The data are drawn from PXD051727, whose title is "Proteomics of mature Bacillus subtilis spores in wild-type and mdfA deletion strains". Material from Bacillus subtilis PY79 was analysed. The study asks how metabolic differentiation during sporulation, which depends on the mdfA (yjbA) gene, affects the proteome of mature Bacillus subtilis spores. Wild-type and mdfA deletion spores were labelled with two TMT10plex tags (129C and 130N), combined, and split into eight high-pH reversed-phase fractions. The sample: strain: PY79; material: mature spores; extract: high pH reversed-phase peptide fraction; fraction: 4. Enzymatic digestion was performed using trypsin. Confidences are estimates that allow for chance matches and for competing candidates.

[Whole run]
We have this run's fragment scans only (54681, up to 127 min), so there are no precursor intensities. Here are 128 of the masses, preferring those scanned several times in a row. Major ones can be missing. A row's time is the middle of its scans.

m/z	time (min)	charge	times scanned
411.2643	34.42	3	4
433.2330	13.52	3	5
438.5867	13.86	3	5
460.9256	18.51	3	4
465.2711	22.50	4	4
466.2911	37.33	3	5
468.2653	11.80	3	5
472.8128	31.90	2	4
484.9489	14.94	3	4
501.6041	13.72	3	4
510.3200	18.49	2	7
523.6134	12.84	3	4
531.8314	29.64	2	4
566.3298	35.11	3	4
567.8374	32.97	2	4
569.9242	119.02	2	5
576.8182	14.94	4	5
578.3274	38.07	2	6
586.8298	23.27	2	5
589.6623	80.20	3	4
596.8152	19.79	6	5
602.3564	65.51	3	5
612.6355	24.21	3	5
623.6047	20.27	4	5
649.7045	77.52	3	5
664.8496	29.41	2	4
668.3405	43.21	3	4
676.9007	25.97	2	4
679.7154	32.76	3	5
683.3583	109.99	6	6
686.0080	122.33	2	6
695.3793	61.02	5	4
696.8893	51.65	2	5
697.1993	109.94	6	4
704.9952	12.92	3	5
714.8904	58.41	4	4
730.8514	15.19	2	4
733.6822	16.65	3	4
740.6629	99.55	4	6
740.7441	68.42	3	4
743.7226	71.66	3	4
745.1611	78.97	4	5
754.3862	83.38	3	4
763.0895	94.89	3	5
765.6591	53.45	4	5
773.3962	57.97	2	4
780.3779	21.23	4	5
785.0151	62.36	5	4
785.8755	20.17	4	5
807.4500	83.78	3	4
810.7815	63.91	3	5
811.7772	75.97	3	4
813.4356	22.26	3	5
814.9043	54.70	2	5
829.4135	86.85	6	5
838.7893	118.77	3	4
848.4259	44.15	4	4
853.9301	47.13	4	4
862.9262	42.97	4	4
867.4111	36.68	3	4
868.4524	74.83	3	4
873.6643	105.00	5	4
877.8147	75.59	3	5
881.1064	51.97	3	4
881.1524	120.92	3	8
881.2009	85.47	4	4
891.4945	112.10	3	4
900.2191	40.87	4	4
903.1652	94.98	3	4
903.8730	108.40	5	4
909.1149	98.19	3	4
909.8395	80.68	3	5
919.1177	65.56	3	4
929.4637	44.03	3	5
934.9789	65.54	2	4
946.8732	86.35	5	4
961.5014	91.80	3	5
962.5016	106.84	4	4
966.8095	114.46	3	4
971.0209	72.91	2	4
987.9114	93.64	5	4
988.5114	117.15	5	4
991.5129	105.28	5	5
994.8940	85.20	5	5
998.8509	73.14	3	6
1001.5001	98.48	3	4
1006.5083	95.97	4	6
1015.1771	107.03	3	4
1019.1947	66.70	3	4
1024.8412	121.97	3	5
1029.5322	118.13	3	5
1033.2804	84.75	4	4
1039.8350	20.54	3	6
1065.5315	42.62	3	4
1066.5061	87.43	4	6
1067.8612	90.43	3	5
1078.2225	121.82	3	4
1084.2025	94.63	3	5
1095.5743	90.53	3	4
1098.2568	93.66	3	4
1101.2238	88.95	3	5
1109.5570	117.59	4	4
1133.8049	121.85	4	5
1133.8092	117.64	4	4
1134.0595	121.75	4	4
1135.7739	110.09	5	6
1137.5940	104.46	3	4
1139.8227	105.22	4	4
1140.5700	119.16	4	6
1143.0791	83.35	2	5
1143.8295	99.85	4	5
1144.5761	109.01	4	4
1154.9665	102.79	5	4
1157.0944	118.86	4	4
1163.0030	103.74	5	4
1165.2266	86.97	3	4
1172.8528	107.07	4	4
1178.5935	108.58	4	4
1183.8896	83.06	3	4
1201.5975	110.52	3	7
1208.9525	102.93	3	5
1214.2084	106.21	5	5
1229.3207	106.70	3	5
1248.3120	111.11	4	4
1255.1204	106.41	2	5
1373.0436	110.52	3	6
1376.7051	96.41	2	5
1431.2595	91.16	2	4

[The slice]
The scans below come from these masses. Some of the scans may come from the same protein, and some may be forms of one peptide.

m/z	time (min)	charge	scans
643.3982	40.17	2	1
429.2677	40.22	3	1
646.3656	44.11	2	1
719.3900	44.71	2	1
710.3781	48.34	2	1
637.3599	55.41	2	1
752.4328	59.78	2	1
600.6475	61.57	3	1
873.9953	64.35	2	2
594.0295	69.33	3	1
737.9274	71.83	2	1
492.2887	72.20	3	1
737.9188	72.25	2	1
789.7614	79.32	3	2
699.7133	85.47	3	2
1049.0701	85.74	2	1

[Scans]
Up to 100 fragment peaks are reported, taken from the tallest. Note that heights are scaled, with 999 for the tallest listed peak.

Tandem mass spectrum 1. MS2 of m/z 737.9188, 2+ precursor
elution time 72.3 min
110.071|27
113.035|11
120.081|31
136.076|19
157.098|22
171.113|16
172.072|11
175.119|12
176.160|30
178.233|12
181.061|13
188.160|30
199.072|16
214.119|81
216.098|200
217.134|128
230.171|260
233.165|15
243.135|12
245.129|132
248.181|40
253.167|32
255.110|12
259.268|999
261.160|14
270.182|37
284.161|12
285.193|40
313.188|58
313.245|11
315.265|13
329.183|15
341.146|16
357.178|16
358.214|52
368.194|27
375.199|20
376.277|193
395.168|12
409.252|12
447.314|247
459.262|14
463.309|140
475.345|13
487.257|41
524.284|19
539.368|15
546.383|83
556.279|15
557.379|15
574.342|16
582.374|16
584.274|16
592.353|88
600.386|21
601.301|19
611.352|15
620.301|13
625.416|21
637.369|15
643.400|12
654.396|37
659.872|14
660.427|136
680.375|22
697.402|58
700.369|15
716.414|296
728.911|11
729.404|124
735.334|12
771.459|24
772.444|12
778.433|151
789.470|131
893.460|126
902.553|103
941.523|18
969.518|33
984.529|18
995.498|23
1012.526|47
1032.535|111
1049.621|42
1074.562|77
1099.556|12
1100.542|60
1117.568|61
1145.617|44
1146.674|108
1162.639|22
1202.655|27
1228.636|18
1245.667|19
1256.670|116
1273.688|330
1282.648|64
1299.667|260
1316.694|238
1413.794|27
Likeliest peptide: TNIPFLENVAK(tmt)
Chance of being right: 90%
Not ruled out: none close
Assignments: 120.081 is imm. F, 199.072 is b2-17, 216.098 is b2, 230.171 is tag ion, 329.183 is b3, 357.178 is internal LEN, 358.214 is internal IPF, 376.277 is y1, 447.314 is y2, 487.257 is internal PFLE, 546.383 is y3, 556.279 is b5-17, 601.301 is internal PFLEN, 643.400 is y4-17, 660.427 is y4, 700.369 is internal PFLENV, 771.459 is y5-18, 772.444 is y5-17, 789.470 is y5, 902.553 is y6, 1049.621 is y7, 1146.674 is y8

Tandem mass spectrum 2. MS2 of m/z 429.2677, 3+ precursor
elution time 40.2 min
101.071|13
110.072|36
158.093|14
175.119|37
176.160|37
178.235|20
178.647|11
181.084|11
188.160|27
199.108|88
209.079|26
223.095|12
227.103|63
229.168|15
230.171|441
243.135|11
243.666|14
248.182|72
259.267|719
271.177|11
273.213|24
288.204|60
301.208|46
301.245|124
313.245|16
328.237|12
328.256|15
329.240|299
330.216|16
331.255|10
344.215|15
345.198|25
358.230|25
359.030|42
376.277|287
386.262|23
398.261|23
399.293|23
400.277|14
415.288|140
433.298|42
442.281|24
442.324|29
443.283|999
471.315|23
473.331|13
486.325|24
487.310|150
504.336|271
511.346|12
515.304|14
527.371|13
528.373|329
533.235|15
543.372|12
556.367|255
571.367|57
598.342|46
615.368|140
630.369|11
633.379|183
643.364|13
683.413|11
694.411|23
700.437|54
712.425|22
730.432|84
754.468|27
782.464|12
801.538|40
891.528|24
Likeliest peptide: (tmt)-VNIPEQK(tmt)
Chance of being right: 99%
Not ruled out: none close
Assignments: 101.071 is imm. Q, 199.108 is internal PE-28, 227.103 is internal PE, 230.171 is tag ion, 301.245 is a1, 329.240 is b1, 376.277 is y1, 415.288 is a2, 443.283 is b2, 486.325 is y2-18, 487.310 is y2-17, 504.336 is y2, 528.373 is a3, 556.367 is b3, 615.368 is y3-18, 633.379 is y3, 712.425 is y4-18, 730.432 is y4, 754.468 is a5, 782.464 is b5

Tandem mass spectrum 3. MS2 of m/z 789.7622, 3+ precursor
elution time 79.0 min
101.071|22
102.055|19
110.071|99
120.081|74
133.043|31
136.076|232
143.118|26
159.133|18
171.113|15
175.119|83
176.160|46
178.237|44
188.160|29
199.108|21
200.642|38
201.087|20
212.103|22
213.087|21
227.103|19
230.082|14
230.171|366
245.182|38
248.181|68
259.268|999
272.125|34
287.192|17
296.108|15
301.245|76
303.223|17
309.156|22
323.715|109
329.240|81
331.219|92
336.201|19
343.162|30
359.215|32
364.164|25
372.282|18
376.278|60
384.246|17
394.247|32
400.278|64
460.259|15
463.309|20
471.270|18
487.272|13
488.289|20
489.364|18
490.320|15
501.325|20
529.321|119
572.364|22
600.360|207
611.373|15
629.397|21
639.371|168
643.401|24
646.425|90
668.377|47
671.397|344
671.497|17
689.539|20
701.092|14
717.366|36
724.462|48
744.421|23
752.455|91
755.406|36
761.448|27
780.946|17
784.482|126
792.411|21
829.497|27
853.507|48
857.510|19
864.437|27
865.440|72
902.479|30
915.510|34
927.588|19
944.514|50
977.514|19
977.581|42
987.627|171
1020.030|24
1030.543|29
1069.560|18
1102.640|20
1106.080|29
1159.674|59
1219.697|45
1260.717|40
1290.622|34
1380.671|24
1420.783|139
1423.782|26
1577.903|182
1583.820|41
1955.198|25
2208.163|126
Likeliest peptide: (tmt)-VAEAAIC(cam)YTGDILDK(tmt)NR
Chance of being right: 99%
Not ruled out: none close
Assignments: 102.055 is imm. E, 133.043 is imm. C(cam), 136.076 is imm. Y, 175.119 is y1, 230.171 is tag ion, 272.125 is internal AEA, 301.245 is a1, 323.715 is y3^2+, 329.240 is b1, 343.162 is internal AEAA, 372.282 is a2, 400.278 is b2, 501.325 is a3, 529.321 is b3, 572.364 is a4, 600.360 is b4, 629.397 is y3-17, 643.401 is a5, 646.425 is y3, 671.397 is b5, 744.421 is y4-17, 761.448 is y4, 784.482 is b6, 792.411 is y11^2+, 857.510 is y5-17, 944.514 is b7, 987.627 is y6, 1020.030 is y16^2+, 1102.640 is y7, 1159.674 is y8, 1260.717 is y9, 1380.671 is b11, 1423.782 is y10, 1583.820 is y11

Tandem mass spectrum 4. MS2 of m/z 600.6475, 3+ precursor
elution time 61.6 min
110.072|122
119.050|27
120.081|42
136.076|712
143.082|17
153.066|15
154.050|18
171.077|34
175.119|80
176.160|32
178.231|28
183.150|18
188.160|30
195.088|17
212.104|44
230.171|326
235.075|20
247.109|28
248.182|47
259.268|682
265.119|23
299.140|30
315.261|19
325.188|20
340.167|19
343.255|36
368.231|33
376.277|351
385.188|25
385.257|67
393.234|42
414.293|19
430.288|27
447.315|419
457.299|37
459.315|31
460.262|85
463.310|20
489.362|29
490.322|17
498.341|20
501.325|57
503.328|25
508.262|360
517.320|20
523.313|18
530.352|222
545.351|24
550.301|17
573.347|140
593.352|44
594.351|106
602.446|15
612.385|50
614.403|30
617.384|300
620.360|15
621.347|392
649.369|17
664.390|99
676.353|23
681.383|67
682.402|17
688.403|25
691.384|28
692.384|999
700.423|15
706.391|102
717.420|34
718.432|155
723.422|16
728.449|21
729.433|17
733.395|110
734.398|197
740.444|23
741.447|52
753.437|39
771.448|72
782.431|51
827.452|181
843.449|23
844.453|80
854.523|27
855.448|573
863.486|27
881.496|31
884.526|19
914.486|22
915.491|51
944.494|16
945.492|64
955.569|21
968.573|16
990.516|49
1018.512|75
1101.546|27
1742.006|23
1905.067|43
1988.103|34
Likeliest peptide: (tmt)-YDLAYYTSM(ox)AK(tmt)
Chance of being right: 99%
Not ruled out: none close
Assignments: 136.076 is imm. Y, 230.171 is tag ion, 235.075 is internal SM(ox), 247.109 is internal YT-18, 265.119 is internal YT, 376.277 is y1, 393.234 is b1, 430.288 is y2-17, 447.315 is y2, 508.262 is b2, 530.352 is y3-64, 593.352 is a3, 594.351 is y3, 617.384 is y4-64, 621.347 is b3, 664.390 is a4, 681.383 is y4, 692.384 is b4, 718.432 is y5-64, 782.431 is y5, 827.452 is a5, 855.448 is b5, 881.496 is y6-64, 945.492 is y6, 990.516 is a6, 1018.512 is b6, 1101.546 is b7-18
Looks chimeric with: (tmt)-LSSTDPNLQNIPIR, 3+, precursor 599.67. Ions: 175.119 is y1, 385.257 is y3, 498.341 is y4, 517.320 is b3, 612.385 is y5, 733.395 is b5, 740.444 is y6, 944.494 is b7

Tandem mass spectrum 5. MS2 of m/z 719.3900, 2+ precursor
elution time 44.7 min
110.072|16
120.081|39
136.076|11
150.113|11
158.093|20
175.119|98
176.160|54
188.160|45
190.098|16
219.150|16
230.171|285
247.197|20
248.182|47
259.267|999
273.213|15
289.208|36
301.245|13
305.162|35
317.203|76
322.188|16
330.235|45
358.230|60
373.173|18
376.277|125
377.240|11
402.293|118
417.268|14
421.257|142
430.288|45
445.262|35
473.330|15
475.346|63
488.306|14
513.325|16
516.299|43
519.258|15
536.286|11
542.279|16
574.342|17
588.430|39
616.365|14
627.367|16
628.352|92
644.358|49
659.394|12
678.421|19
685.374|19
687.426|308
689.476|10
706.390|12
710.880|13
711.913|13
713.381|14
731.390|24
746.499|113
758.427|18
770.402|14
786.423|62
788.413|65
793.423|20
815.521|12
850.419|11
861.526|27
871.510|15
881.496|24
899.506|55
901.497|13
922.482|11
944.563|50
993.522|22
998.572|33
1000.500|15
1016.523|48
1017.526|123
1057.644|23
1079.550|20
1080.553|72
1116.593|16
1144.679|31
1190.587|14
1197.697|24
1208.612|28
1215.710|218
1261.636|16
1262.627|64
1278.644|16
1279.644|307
Likeliest peptide: (tmt)-QSAQSGIDVFR selected as M+1
Chance of being right: 99%
Not ruled out: none close
Assignments: 120.081 is imm. F, 158.093 is y1-17, 175.119 is y1, 230.171 is tag ion, 305.162 is y2-17, 322.188 is y2, 330.235 is a1, 358.230 is b1, 417.268 is a2, 421.257 is y3, 445.262 is b2, 488.306 is a3, 516.299 is b3, 519.258 is y4-17, 536.286 is y4, 616.365 is a4, 644.358 is b4, 706.390 is y6, 713.381 is b5-18, 731.390 is b5, 770.402 is b6-18, 788.413 is b6, 793.423 is y7, 901.497 is b7, 1016.523 is b8, 1017.526 is b8 13C, 1079.550 is y10, 1080.553 is y10 13C

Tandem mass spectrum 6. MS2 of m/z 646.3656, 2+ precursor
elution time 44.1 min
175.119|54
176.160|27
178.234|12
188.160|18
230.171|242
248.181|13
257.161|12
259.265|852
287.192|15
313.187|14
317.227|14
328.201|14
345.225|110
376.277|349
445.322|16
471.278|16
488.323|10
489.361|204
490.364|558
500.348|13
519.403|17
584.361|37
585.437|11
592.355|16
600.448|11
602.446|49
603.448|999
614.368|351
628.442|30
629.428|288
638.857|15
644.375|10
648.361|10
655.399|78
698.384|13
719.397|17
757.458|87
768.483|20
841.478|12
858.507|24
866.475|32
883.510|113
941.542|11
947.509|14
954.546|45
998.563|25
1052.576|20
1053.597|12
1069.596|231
Likeliest peptide: (tmt)-GM(ox)TLAIDAVR
Chance of being right: 90%
Not ruled out: none close
Assignments: 175.119 is y1, 230.171 is tag ion, 257.161 is y2-17, 287.192 is b1, 328.201 is y3-17, 345.225 is y3, 471.278 is b3-64, 584.361 is b4-64, 614.368 is precursor-64^2+, 644.375 is y6, 648.361 is b4, 655.399 is b5-64, 719.397 is b5, 757.458 is y7, 768.483 is b6-64, 841.478 is y8-17, 858.507 is y8, 883.510 is b7-64, 941.542 is y9-64, 947.509 is b7, 954.546 is b8-64

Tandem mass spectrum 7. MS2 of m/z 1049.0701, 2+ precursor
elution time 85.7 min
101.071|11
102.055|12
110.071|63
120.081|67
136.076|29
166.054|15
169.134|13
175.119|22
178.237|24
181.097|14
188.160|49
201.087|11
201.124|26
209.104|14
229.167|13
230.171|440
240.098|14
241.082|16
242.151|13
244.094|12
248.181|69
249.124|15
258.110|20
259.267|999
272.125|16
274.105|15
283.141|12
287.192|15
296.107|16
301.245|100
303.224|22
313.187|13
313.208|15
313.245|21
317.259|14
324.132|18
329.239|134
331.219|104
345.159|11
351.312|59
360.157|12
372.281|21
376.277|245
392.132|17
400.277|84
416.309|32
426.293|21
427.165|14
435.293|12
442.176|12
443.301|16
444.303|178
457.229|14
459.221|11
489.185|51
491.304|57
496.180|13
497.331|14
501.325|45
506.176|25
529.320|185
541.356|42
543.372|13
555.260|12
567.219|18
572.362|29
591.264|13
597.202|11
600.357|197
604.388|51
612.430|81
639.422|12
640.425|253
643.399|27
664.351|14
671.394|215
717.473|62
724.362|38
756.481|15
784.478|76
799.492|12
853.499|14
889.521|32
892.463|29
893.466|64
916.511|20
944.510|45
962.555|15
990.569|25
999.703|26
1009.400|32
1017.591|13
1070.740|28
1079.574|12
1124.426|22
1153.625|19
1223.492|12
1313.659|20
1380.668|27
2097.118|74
Compared with scan 3, the neutral mass is about 270.14 Da lighter. Recurring here: that scan's b1, b2, b3, b4, b5, b6, b7 and b11. Shifted by that mass: scan 3's y3 to 376.277 (y1 here), y4 to 491.304 (y2 here), y6 to 717.473 (y4 here), y8 to 889.521 (y6 here), y9 to 990.569 (y7 here).
Likeliest peptide: (tmt)-VAEAAIC(cam)YTGDILDK(tmt)
Chance of being right: 99%
Not ruled out: none close
Assignments: 102.055 is imm. E, 136.076 is imm. Y, 230.171 is tag ion, 272.125 is internal AEA, 274.105 is internal TGD, 301.245 is a1, 329.239 is b1, 345.159 is internal AIC(cam), 372.281 is a2, 376.277 is y1, 400.277 is b2, 457.229 is internal DILD, 491.304 is y2, 501.325 is a3, 529.320 is b3, 572.362 is a4, 600.357 is b4, 604.388 is y3, 643.399 is a5, 671.394 is b5, 717.473 is y4, 756.481 is a6, 784.478 is b6, 889.521 is y6, 916.511 is a7, 944.510 is b7, 990.569 is y7, 1153.625 is y8, 1313.659 is y9, 1380.668 is b11

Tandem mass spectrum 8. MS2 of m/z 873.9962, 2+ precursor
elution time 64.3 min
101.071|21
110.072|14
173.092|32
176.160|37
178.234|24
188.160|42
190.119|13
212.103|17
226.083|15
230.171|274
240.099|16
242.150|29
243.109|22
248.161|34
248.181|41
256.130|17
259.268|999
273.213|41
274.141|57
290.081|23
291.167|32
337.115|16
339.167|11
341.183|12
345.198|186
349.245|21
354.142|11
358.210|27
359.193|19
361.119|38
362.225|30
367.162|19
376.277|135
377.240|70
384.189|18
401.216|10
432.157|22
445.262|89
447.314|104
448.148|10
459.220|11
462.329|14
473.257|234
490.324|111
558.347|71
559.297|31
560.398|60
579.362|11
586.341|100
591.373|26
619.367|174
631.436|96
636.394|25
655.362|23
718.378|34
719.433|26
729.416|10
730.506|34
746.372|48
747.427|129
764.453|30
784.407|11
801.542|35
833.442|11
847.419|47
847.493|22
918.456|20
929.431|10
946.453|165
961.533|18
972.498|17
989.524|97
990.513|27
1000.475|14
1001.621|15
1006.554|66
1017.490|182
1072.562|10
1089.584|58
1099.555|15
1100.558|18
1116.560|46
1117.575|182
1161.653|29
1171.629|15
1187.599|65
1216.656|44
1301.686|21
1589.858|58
Likeliest peptide: (tmt)-DQIC(cam)EAAVALAK(tmt)
Chance of being right: 99%
Not ruled out: none close
Assignments: 101.071 is imm. Q, 230.171 is tag ion, 242.150 is internal AAV, 345.198 is b1, 361.119 is internal C(cam)EA, 376.277 is y1, 432.157 is internal C(cam)EAA, 445.262 is a2, 447.314 is y2, 473.257 is b2, 558.347 is a3, 560.398 is y3, 586.341 is b3, 631.436 is y4, 718.378 is a4, 730.506 is y5, 746.372 is b4, 801.542 is y6, 918.456 is a6, 929.431 is b6-17, 946.453 is b6, 1001.621 is y8, 1017.490 is b7, 1116.560 is b8, 1161.653 is y9, 1187.599 is b9

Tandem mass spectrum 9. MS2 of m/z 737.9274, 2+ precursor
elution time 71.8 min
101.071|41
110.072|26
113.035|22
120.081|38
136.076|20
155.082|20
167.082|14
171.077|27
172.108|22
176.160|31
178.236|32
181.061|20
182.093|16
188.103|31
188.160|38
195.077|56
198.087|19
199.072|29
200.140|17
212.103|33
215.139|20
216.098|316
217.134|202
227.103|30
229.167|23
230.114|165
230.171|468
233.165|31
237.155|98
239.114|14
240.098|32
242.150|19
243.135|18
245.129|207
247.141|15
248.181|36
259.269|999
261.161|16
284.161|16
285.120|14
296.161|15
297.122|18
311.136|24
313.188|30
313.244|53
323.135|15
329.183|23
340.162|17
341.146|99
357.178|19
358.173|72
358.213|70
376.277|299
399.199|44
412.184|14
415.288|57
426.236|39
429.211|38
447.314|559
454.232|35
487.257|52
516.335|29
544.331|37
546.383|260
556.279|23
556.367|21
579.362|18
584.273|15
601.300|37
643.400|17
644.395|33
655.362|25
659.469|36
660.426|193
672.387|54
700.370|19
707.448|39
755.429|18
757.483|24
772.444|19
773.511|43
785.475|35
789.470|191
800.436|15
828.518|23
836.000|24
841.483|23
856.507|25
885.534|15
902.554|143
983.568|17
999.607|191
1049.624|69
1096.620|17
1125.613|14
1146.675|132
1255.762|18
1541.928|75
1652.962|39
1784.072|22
Same precursor as scan 1 and at about the same time. Recurring here: scan 1's y1, y2, y3, y4, y5, y6, y7 and y8.
Likeliest peptide: TNIPFLENVAK(tmt)
Chance of being right: 99%
Not ruled out: none close
Assignments: 120.081 is imm. F, 188.103 is a2, 198.087 is b2-18, 199.072 is b2-17, 216.098 is b2, 230.171 is tag ion, 329.183 is b3, 357.178 is internal LEN, 358.213 is internal IPF, 376.277 is y1, 426.236 is b4, 447.314 is y2, 487.257 is internal PFLE, 546.383 is y3, 556.279 is b5-17, 601.300 is internal PFLEN, 643.400 is y4-17, 660.426 is y4, 700.370 is internal PFLENV, 772.444 is y5-17, 789.470 is y5, 885.534 is y6-17, 902.554 is y6, 1049.624 is y7, 1146.675 is y8

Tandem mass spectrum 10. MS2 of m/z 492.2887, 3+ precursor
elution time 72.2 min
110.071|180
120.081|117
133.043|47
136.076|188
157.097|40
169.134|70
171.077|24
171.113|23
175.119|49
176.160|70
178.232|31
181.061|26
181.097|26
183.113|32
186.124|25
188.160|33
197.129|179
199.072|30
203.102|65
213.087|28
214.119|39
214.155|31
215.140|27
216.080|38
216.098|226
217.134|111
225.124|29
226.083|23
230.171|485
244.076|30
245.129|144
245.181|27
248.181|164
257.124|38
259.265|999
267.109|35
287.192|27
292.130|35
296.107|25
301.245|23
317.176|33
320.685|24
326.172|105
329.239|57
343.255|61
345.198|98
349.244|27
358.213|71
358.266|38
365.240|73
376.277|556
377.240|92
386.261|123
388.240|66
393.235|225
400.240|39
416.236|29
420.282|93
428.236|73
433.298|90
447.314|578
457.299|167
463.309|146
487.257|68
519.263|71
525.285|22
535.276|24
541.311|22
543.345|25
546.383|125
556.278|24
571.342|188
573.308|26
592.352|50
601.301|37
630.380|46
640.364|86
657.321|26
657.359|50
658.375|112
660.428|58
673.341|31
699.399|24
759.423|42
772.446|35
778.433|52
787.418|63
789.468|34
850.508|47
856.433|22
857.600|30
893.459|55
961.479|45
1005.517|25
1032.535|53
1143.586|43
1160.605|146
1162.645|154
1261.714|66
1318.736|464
Same neutral mass as scan 9, in a different charge state and at about the same time. The peaks in common include that scan's b2, y1, y2, y3, y4 and y5.
Likeliest peptide: TNIPFLENVAK(tmt)
Chance of being right: 99%
Not ruled out: none close
Assignments: 120.081 is imm. F, 199.072 is b2-17, 216.098 is b2, 230.171 is tag ion, 358.213 is internal IPF, 358.266 is y1-18, 376.277 is y1, 447.314 is y2, 487.257 is internal PFLE, 546.383 is y3, 556.278 is b5-17, 573.308 is b5, 601.301 is internal PFLEN, 630.380 is y9^2+, 660.428 is y4, 772.446 is y5-17, 789.468 is y5

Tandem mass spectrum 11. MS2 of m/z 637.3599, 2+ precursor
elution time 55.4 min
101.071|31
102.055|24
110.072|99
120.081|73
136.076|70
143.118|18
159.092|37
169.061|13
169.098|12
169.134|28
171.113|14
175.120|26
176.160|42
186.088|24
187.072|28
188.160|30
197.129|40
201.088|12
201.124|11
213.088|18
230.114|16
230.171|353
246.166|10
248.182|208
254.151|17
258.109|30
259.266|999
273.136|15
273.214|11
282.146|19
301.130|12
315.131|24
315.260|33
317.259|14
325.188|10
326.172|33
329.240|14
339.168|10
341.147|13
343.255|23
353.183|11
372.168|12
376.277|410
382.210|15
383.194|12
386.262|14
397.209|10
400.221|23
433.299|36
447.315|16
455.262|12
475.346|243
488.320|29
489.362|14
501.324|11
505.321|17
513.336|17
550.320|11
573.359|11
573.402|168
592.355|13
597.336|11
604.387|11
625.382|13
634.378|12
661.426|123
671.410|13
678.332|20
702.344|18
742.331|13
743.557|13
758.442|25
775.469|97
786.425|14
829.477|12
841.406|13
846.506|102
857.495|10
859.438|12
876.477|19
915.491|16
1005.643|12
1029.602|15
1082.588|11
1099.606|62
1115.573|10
Likeliest peptide: GAEGLANWVK(tmt)
Chance of being right: 99%
Not ruled out: none close
Assignments: 101.071 is a2, 102.055 is imm. E, 159.092 is imm. W, 230.114 is a3, 230.171 is tag ion, 258.109 is b3, 315.131 is b4, 372.168 is internal ANW, 376.277 is y1, 475.346 is y2, 661.426 is y3, 758.442 is y4-17, 775.469 is y4, 829.477 is y5-17, 846.506 is y5

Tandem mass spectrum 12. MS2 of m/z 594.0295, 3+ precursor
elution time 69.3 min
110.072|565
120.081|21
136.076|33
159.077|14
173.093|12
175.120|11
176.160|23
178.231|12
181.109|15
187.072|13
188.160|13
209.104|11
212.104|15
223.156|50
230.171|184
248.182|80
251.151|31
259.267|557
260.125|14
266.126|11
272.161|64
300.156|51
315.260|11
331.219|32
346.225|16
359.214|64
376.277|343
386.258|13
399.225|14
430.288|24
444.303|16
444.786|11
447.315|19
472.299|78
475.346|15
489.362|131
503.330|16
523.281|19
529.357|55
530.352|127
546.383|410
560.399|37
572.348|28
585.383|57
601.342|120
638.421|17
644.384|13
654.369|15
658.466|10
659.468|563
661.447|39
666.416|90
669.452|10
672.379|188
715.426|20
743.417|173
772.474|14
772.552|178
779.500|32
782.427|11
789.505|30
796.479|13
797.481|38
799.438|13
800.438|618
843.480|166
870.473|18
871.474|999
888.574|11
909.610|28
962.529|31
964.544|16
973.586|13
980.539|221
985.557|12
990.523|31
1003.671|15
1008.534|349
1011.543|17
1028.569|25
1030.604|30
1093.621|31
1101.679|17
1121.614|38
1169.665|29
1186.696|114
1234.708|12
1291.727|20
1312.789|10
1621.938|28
Likeliest peptide: (tmt)-ELEAAGAHILGIK(tmt)
Chance of being right: 99%
Not ruled out: none close
Assignments: 110.072 is imm. H, 181.109 is internal AH-28, 209.104 is internal AH, 223.156 is internal HI-28, 230.171 is tag ion, 251.151 is internal HI, 266.126 is internal GAH, 331.219 is a1, 359.214 is b1, 376.277 is y1, 444.303 is a2, 472.299 is b2, 489.362 is y2, 529.357 is y3-17, 546.383 is y3, 601.342 is b3, 644.384 is a4, 654.369 is b4-18, 659.468 is y4, 672.379 is b4, 715.426 is a5, 743.417 is b5, 772.552 is y5, 782.427 is b6-18, 800.438 is b6, 843.480 is a7, 871.474 is b7, 909.610 is y6, 980.539 is a8, 990.523 is b8-18, 1008.534 is b8, 1093.621 is a9, 1121.614 is b9, 1234.708 is b10, 1291.727 is b11

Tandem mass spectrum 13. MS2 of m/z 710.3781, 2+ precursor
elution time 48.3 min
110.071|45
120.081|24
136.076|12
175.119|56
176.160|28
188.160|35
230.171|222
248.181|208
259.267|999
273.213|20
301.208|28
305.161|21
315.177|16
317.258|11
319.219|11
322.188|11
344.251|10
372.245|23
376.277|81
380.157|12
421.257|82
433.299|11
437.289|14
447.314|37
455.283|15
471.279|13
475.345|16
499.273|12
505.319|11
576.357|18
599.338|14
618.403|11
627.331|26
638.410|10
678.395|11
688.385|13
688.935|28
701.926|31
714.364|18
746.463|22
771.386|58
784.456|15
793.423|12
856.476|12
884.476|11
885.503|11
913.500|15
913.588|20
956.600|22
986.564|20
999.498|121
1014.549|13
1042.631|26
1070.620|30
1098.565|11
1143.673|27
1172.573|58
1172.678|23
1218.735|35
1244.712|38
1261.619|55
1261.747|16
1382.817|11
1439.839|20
Likeliest peptide: (tmt)-Q(-nh3)SAQSGIDVFR
Chance of being right: 60%
Not ruled out: (tmt)-QSAQ(-nh3)SGIDVFR (prob. 10%)
Assignments for the leading candidate: 120.081 is imm. F, 175.119 is y1, 230.171 is tag ion, 305.161 is y2-17, 322.188 is y2, 421.257 is y3, 471.279 is a3, 499.273 is b3, 599.338 is a4, 627.331 is b4, 688.385 is y6-18, 714.364 is b5, 771.386 is b6, 793.423 is y7, 856.476 is a7, 884.476 is b7, 999.498 is b8, 1098.565 is b9

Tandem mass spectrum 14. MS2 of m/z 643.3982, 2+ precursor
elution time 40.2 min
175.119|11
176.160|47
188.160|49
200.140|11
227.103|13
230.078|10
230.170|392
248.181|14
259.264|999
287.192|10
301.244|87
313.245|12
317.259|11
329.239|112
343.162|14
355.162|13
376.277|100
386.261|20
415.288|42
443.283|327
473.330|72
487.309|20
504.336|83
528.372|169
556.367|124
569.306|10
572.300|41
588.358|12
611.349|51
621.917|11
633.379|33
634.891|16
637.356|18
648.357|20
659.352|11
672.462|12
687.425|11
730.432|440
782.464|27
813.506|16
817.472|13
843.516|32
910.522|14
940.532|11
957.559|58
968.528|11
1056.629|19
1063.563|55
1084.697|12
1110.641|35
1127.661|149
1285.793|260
The same neutral mass as scan 2, at another charge and at about the same time. Recurring here: that scan's b1, b2, b3, b5, y1, y2, y3 and y4.
Likeliest peptide: (tmt)-VNIPEQK(tmt)
Chance of being right: 99%
Not ruled out: none close
Assignments: 227.103 is internal PE, 230.170 is tag ion, 301.244 is a1, 329.239 is b1, 355.162 is internal PEQ, 376.277 is y1, 415.288 is a2, 443.283 is b2, 487.309 is y2-17, 504.336 is y2, 528.372 is a3, 556.367 is b3, 633.379 is y3, 634.891 is precursor-17^2+, 730.432 is y4, 782.464 is b5, 843.516 is y5, 910.522 is b6, 940.532 is y6-17, 957.559 is y6, 1285.793 is precursor

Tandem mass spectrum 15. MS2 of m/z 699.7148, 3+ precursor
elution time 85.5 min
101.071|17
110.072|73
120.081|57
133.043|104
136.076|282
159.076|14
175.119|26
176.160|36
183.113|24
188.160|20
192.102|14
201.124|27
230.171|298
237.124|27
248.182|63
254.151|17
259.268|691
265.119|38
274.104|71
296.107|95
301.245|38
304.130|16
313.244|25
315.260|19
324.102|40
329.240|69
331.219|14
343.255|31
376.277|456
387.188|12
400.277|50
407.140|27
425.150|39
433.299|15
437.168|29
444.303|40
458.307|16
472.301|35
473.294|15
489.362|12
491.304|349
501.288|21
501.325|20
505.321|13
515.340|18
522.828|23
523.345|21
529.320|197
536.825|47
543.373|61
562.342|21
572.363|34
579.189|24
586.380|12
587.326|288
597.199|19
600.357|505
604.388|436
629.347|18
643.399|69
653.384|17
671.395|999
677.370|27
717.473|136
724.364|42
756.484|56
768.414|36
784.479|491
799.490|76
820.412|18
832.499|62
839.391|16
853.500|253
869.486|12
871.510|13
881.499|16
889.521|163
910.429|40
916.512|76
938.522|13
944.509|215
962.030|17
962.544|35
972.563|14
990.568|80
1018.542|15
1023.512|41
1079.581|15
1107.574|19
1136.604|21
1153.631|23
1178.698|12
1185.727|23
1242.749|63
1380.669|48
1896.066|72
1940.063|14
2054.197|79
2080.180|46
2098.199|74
Same neutral mass as scan 7, at another charge and at about the same time. Shared peaks include scan 7's b11, y1, y2, y3, y4, y6, y7 and y8.
Likeliest peptide: (tmt)-VAEAAIC(cam)YTGDILDK(tmt)
Chance of being right: 99%
Not ruled out: none close
Assignments: 133.043 is imm. C(cam), 136.076 is imm. Y, 159.076 is internal TG, 230.171 is tag ion, 237.124 is internal YT-28, 265.119 is internal YT, 274.104 is internal TGD, 296.107 is internal C(cam)Y-28, 301.245 is a1, 324.102 is internal C(cam)Y, 329.240 is b1, 376.277 is y1, 387.188 is internal TGDI, 400.277 is b2, 407.140 is internal C(cam)YT-18, 425.150 is internal C(cam)YT, 437.168 is internal YTGD, 473.294 is y2-18, 491.304 is y2, 501.325 is a3, 529.320 is b3, 572.363 is a4, 586.380 is y3-18, 600.357 is b4, 604.388 is y3, 643.399 is a5, 653.384 is b5-18, 671.395 is b5, 717.473 is y4, 756.484 is a6, 784.479 is b6, 832.499 is y5, 871.510 is y6-18, 889.521 is y6, 916.512 is a7, 944.509 is b7, 972.563 is y7-18, 990.568 is y7, 1079.581 is a8, 1107.574 is b8, 1136.604 is y8-17, 1153.631 is y8, 1380.669 is b11

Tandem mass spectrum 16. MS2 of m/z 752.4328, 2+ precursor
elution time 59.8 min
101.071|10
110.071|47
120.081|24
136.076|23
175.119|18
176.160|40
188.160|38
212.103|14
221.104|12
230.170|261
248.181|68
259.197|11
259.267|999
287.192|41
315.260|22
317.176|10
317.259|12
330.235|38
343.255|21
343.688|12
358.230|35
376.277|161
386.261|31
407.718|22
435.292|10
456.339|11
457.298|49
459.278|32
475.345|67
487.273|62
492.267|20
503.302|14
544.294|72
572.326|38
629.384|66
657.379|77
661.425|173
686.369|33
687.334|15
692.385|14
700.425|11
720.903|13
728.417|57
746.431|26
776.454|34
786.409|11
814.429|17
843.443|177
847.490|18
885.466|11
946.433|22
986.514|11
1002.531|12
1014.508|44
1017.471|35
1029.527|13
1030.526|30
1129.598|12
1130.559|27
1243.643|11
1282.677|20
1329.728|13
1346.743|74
Against scan 11, this peptide measures about 230.15 Da heavier. Shared peaks include that scan's y1, y2 and y3.
Likeliest peptide: (tmt)-GAEGLAN(deam)WVK(tmt)
Chance of being right: 99%
Not ruled out: none close
Assignments: 230.170 is tag ion, 259.197 is a1, 287.192 is b1, 330.235 is a2, 358.230 is b2, 376.277 is y1, 459.278 is a3, 475.345 is y2, 487.273 is b3, 544.294 is b4, 629.384 is a5, 657.379 is b5, 661.425 is y3, 700.425 is a6, 728.417 is b6, 776.454 is y4, 843.443 is b7, 847.490 is y5, 1029.527 is b8

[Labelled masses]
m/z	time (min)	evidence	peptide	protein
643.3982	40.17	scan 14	(tmt)-VNIPEQK(tmt)	pyc
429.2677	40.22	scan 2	(tmt)-VNIPEQK(tmt)	pyc
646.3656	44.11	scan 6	(tmt)-GM(ox)TLAIDAVR	pyc
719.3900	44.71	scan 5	(tmt)-QSAQSGIDVFR selected as M+1	pyc
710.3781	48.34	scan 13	(tmt)-Q(-nh3)SAQSGIDVFR (uncertain)	pyc, if the peptide is right
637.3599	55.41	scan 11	GAEGLANWVK(tmt)	pyc
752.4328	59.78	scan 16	(tmt)-GAEGLAN(deam)WVK(tmt)	pyc
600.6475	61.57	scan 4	(tmt)-YDLAYYTSM(ox)AK(tmt)	pyc
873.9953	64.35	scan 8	(tmt)-DQIC(cam)EAAVALAK(tmt)	pyc
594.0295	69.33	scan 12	(tmt)-ELEAAGAHILGIK(tmt)	pyc
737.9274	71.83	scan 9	TNIPFLENVAK(tmt)	pyc
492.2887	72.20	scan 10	TNIPFLENVAK(tmt)	pyc
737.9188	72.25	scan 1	TNIPFLENVAK(tmt)	pyc
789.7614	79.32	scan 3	(tmt)-VAEAAIC(cam)YTGDILDK(tmt)NR	pyc
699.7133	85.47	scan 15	(tmt)-VAEAAIC(cam)YTGDILDK(tmt)	pyc
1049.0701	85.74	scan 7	(tmt)-VAEAAIC(cam)YTGDILDK(tmt)	pyc

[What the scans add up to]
- Scans 1, 2, 3, 4, 5, 6, 7, 8, 9, 10, 11, 12, 14, 15 and 16: 10 peptides of Pyruvate carboxylase (pyc, Q9KWU4). These scans cover residues 258-269, 330-336, 428-438, 520-529, 636-646, 656-665, 670-686 and 689-712 of its 1148 residues. Scan 13 may belong here too.